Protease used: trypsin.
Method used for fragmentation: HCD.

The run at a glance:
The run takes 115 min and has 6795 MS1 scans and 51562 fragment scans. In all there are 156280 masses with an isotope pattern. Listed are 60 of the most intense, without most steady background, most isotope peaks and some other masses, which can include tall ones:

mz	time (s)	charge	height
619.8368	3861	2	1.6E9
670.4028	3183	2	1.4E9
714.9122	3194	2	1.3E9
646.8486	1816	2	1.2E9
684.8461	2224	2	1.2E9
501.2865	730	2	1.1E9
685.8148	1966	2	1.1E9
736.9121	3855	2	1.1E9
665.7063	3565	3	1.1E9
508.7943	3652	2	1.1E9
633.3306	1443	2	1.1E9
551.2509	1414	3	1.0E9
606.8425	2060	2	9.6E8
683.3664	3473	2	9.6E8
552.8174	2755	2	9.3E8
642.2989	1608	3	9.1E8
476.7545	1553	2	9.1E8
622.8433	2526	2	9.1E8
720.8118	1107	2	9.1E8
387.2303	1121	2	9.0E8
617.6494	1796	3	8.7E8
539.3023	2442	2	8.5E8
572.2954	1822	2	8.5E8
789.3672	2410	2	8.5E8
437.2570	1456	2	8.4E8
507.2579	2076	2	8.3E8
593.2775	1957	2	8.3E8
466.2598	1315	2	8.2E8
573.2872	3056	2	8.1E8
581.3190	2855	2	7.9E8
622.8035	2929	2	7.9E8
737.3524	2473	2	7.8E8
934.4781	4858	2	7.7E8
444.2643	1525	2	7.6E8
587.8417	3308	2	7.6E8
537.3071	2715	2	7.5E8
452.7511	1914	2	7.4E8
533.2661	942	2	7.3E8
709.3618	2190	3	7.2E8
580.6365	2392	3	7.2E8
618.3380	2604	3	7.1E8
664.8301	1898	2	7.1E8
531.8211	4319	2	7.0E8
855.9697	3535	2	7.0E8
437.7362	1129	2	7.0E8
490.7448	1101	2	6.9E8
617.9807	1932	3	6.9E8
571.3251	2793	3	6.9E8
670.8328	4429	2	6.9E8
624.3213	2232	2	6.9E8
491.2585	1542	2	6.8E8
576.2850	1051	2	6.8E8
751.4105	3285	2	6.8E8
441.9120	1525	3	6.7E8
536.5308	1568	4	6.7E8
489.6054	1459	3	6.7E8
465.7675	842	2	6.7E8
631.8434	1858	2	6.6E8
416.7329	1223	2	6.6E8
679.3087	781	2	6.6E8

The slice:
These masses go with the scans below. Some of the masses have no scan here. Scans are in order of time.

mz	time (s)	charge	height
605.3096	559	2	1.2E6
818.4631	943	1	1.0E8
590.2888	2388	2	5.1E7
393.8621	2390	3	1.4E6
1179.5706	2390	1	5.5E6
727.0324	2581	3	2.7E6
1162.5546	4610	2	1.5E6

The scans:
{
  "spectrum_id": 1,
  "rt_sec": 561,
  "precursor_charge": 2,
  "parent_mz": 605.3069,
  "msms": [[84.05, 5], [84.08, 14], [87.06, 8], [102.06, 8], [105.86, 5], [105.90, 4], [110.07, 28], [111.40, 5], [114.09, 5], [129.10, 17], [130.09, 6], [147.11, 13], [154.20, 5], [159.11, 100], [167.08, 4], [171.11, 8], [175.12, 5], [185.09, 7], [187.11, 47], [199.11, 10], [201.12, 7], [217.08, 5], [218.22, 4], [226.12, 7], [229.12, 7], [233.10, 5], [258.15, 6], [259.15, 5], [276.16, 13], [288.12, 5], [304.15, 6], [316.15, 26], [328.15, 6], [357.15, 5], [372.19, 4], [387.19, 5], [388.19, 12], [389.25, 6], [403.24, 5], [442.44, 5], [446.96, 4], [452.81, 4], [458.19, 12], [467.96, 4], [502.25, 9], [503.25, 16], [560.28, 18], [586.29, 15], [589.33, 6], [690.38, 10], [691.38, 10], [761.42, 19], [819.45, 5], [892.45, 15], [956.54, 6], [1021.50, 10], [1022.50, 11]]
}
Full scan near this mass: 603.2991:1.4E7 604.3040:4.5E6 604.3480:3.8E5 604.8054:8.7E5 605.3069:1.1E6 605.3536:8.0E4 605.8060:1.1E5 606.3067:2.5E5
Assignments: 84.05 (Imm-E-H2O) | 84.08 (Imm-K-NH3) | 87.06 (Imm-N) | 102.06 (Imm-E) | 129.10 (y1-H2O) | 130.09 (y1-NH3) | 147.11 (y1) | 159.11 (a2) | 187.11 (b2) | 201.12 (int VE-CO) | 229.12 (int VE) | 316.15 (b3) | 372.19 (int ENK) | 389.25 (y3) | 502.25 (y9-H2O^2+) | 589.33 (y5) | 690.38 (y6) | 691.38 (y6 13C) | 761.42 (y7) | 892.45 (y8) | 1021.50 (y9) | 1022.50 (y9 13C)
Possible sequences:
1. SVEMATAENKK picked at isotope +2	0.99

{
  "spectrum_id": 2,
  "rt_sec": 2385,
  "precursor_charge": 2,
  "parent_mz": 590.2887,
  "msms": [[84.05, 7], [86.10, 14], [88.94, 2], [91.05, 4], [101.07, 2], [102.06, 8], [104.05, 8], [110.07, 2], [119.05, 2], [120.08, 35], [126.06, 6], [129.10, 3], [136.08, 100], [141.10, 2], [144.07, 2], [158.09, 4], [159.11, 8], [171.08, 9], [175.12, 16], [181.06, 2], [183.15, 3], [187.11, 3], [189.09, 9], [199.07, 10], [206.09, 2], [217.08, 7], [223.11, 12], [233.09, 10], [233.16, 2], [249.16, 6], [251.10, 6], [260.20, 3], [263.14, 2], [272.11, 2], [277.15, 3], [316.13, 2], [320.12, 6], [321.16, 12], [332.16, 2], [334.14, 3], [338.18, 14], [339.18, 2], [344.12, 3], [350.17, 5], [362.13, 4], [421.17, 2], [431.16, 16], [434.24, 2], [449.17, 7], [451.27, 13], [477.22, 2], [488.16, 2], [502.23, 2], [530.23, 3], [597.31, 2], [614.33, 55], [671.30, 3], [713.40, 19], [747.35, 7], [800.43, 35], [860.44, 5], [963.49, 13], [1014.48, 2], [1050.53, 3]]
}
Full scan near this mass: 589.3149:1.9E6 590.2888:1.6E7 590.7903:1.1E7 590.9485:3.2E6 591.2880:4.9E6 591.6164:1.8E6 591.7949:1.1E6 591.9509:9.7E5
Assignments: 84.05 (Imm-E-H2O) | 86.10 (Imm-L/I) | 102.06 (a1) | 136.08 (Imm-Y) | 158.09 (y1-NH3) | 159.11 (int SV-CO) | 175.12 (y1) | 187.11 (int SV) | 189.09 (a2) | 199.07 (b2-H2O) | 217.08 (b2) | 223.11 (int SY-CO) | 233.09 (int SY-H2O) | 249.16 (int YI-CO) | 251.10 (int SY) | 263.14 (int VY) | 277.15 (int YI) | 321.16 (y2-NH3) | 332.16 (int YSV-H2O) | 338.18 (y2) | 350.17 (int YSV) | 362.13 (b3-H2O) | 434.24 (y3-NH3) | 449.17 (b4-H2O) | 451.27 (y3) | 597.31 (y4-NH3) | 614.33 (y4) | 713.40 (y5) | 800.43 (y6) | 963.49 (y7) | 1050.53 (y8)
Possible sequences:
1. ESYSVYIYR	0.99

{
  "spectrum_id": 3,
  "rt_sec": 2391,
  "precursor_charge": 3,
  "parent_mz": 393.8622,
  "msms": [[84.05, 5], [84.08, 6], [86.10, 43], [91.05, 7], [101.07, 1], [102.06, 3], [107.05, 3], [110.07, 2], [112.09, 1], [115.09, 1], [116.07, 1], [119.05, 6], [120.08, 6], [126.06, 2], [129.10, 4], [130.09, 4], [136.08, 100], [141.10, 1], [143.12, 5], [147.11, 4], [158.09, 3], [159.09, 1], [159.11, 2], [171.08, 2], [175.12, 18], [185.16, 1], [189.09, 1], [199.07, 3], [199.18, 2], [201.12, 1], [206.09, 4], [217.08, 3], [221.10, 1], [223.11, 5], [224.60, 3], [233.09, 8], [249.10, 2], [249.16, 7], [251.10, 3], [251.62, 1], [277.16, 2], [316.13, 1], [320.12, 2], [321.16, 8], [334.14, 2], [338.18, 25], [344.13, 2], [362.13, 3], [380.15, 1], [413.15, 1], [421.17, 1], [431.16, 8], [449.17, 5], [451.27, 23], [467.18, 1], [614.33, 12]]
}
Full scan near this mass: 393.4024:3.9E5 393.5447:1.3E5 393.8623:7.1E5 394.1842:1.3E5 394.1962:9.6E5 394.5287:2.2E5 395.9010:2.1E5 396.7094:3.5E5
Same neutral mass as scan 2, at another charge and at about the same time. Shared peaks include that scan's b2, y1, y2, y3 and y4.
Assignments: 84.05 (Imm-E-H2O) | 86.10 (Imm-L/I) | 102.06 (a1) | 112.09 (Imm-R-NH3) | 136.08 (Imm-Y) | 158.09 (y1-NH3) | 175.12 (y1) | 189.09 (a2) | 199.07 (b2-H2O) | 217.08 (b2) | 223.11 (int SY-CO) | 233.09 (int SY-H2O) | 249.16 (int YI-CO) | 251.10 (int SY) | 277.16 (int YI) | 321.16 (y2-NH3) | 338.18 (y2) | 362.13 (b3-H2O) | 380.15 (b3) | 449.17 (b4-H2O) | 451.27 (y3) | 467.18 (b4) | 614.33 (y4)
Possible sequences:
1. ESYSVYIYR	0.99

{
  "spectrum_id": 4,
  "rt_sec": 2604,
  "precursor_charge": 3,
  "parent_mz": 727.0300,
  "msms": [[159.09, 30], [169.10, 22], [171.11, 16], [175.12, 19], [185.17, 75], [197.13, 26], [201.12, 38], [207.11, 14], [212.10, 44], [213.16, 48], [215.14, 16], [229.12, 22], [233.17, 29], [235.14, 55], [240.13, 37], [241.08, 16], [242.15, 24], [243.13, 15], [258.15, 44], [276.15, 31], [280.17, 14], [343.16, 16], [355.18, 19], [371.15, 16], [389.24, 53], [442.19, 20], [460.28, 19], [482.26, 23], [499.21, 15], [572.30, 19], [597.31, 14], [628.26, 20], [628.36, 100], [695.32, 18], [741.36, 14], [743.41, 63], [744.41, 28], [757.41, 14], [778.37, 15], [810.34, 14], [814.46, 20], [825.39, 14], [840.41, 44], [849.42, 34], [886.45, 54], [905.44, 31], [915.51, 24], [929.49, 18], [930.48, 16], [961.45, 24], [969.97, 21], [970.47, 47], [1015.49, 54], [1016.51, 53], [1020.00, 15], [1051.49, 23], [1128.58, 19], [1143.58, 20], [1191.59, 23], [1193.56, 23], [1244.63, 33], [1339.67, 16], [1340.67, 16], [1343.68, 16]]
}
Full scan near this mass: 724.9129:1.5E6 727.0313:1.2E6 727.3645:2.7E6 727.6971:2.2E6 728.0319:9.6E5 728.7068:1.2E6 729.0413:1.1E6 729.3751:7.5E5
Assignments: 185.17 (a2) | 213.16 (b2) | 240.13 (int PAA) | 258.15 (y2-H2O) | 276.15 (y2) | 371.15 (int GPTD) | 389.24 (y3) | 442.19 (int PTDQ) | 460.28 (y4) | 482.26 (int PAALE) | 628.36 (y6) | 757.41 (y7) | 840.41 (b8) | 886.45 (y8) | 1015.49 (y9) | 1128.58 (y10) | 1339.67 (y12) | 1340.67 (y12 13C)
Possible sequences:
1. VIEGPTDQPNIEEEPAALEK	0.99
Looks chimeric with: AAVENGASHVDISGEPAWIEK, charge 3, m/z 727.36; its peaks: 242.15 (b3) | 743.41 (y6) | 1016.51 (y9) | 1343.68 (y12)

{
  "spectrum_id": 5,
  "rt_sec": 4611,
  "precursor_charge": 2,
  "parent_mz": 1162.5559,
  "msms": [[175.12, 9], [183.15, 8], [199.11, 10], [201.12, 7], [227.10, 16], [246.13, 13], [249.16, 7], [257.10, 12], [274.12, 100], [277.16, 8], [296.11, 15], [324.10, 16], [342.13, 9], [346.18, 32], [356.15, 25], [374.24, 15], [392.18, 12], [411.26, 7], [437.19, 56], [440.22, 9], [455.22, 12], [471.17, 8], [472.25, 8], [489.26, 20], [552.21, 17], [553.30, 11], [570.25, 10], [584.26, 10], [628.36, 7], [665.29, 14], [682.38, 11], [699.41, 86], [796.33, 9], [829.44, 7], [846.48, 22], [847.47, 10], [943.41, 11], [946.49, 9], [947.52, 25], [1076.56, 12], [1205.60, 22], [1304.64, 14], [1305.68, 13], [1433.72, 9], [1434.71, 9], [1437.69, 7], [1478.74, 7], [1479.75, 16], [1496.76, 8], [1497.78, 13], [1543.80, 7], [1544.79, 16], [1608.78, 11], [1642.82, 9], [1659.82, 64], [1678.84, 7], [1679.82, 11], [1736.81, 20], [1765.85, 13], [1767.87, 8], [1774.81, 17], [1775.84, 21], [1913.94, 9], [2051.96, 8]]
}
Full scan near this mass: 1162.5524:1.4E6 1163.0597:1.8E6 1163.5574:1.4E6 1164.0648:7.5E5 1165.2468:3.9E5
Assignments: 199.11 (int PE-CO) | 227.10 (int PE) | 246.13 (a2) | 249.16 (int YL-CO) | 274.12 (b2) | 277.16 (int YL) | 296.11 (int C(+57.02)Y-CO) | 324.10 (int C(+57.02)Y) | 342.13 (int DPE) | 346.18 (int TFP) | 356.15 (int PEE) | 374.24 (y3) | 392.18 (int YLD) | 437.19 (b3) | 440.22 (int PIDN) | 455.22 (int LDPE) | 471.17 (int DPEE) | 472.25 (y4-NH3) | 489.26 (y4) | 552.21 (int C(+57.02)YLD) | 553.30 (int PIDNL) | 584.26 (int PEEVE) | 665.29 (b5) | 682.38 (y6-NH3) | 699.41 (y6) | 829.44 (y7-NH3) | 846.48 (y7) | 947.52 (y8) | 1076.56 (y9) | 1205.60 (y10) | 1433.72 (y12) | 1659.82 (y14) | 1774.81 (y15)
Possible sequences:
1. LC(+57.02)YLDPEEVEETFPIDNLK	0.99

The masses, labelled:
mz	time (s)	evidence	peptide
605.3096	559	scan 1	SVEMATAENKK picked at isotope +2
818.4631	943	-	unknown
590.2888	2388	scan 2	ESYSVYIYR
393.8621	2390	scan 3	ESYSVYIYR
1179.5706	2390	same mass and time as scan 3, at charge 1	ESYSVYIYR
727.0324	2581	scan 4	VIEGPTDQPNIEEEPAALEK
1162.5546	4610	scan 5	LC(+57.02)YLDPEEVEETFPIDNLK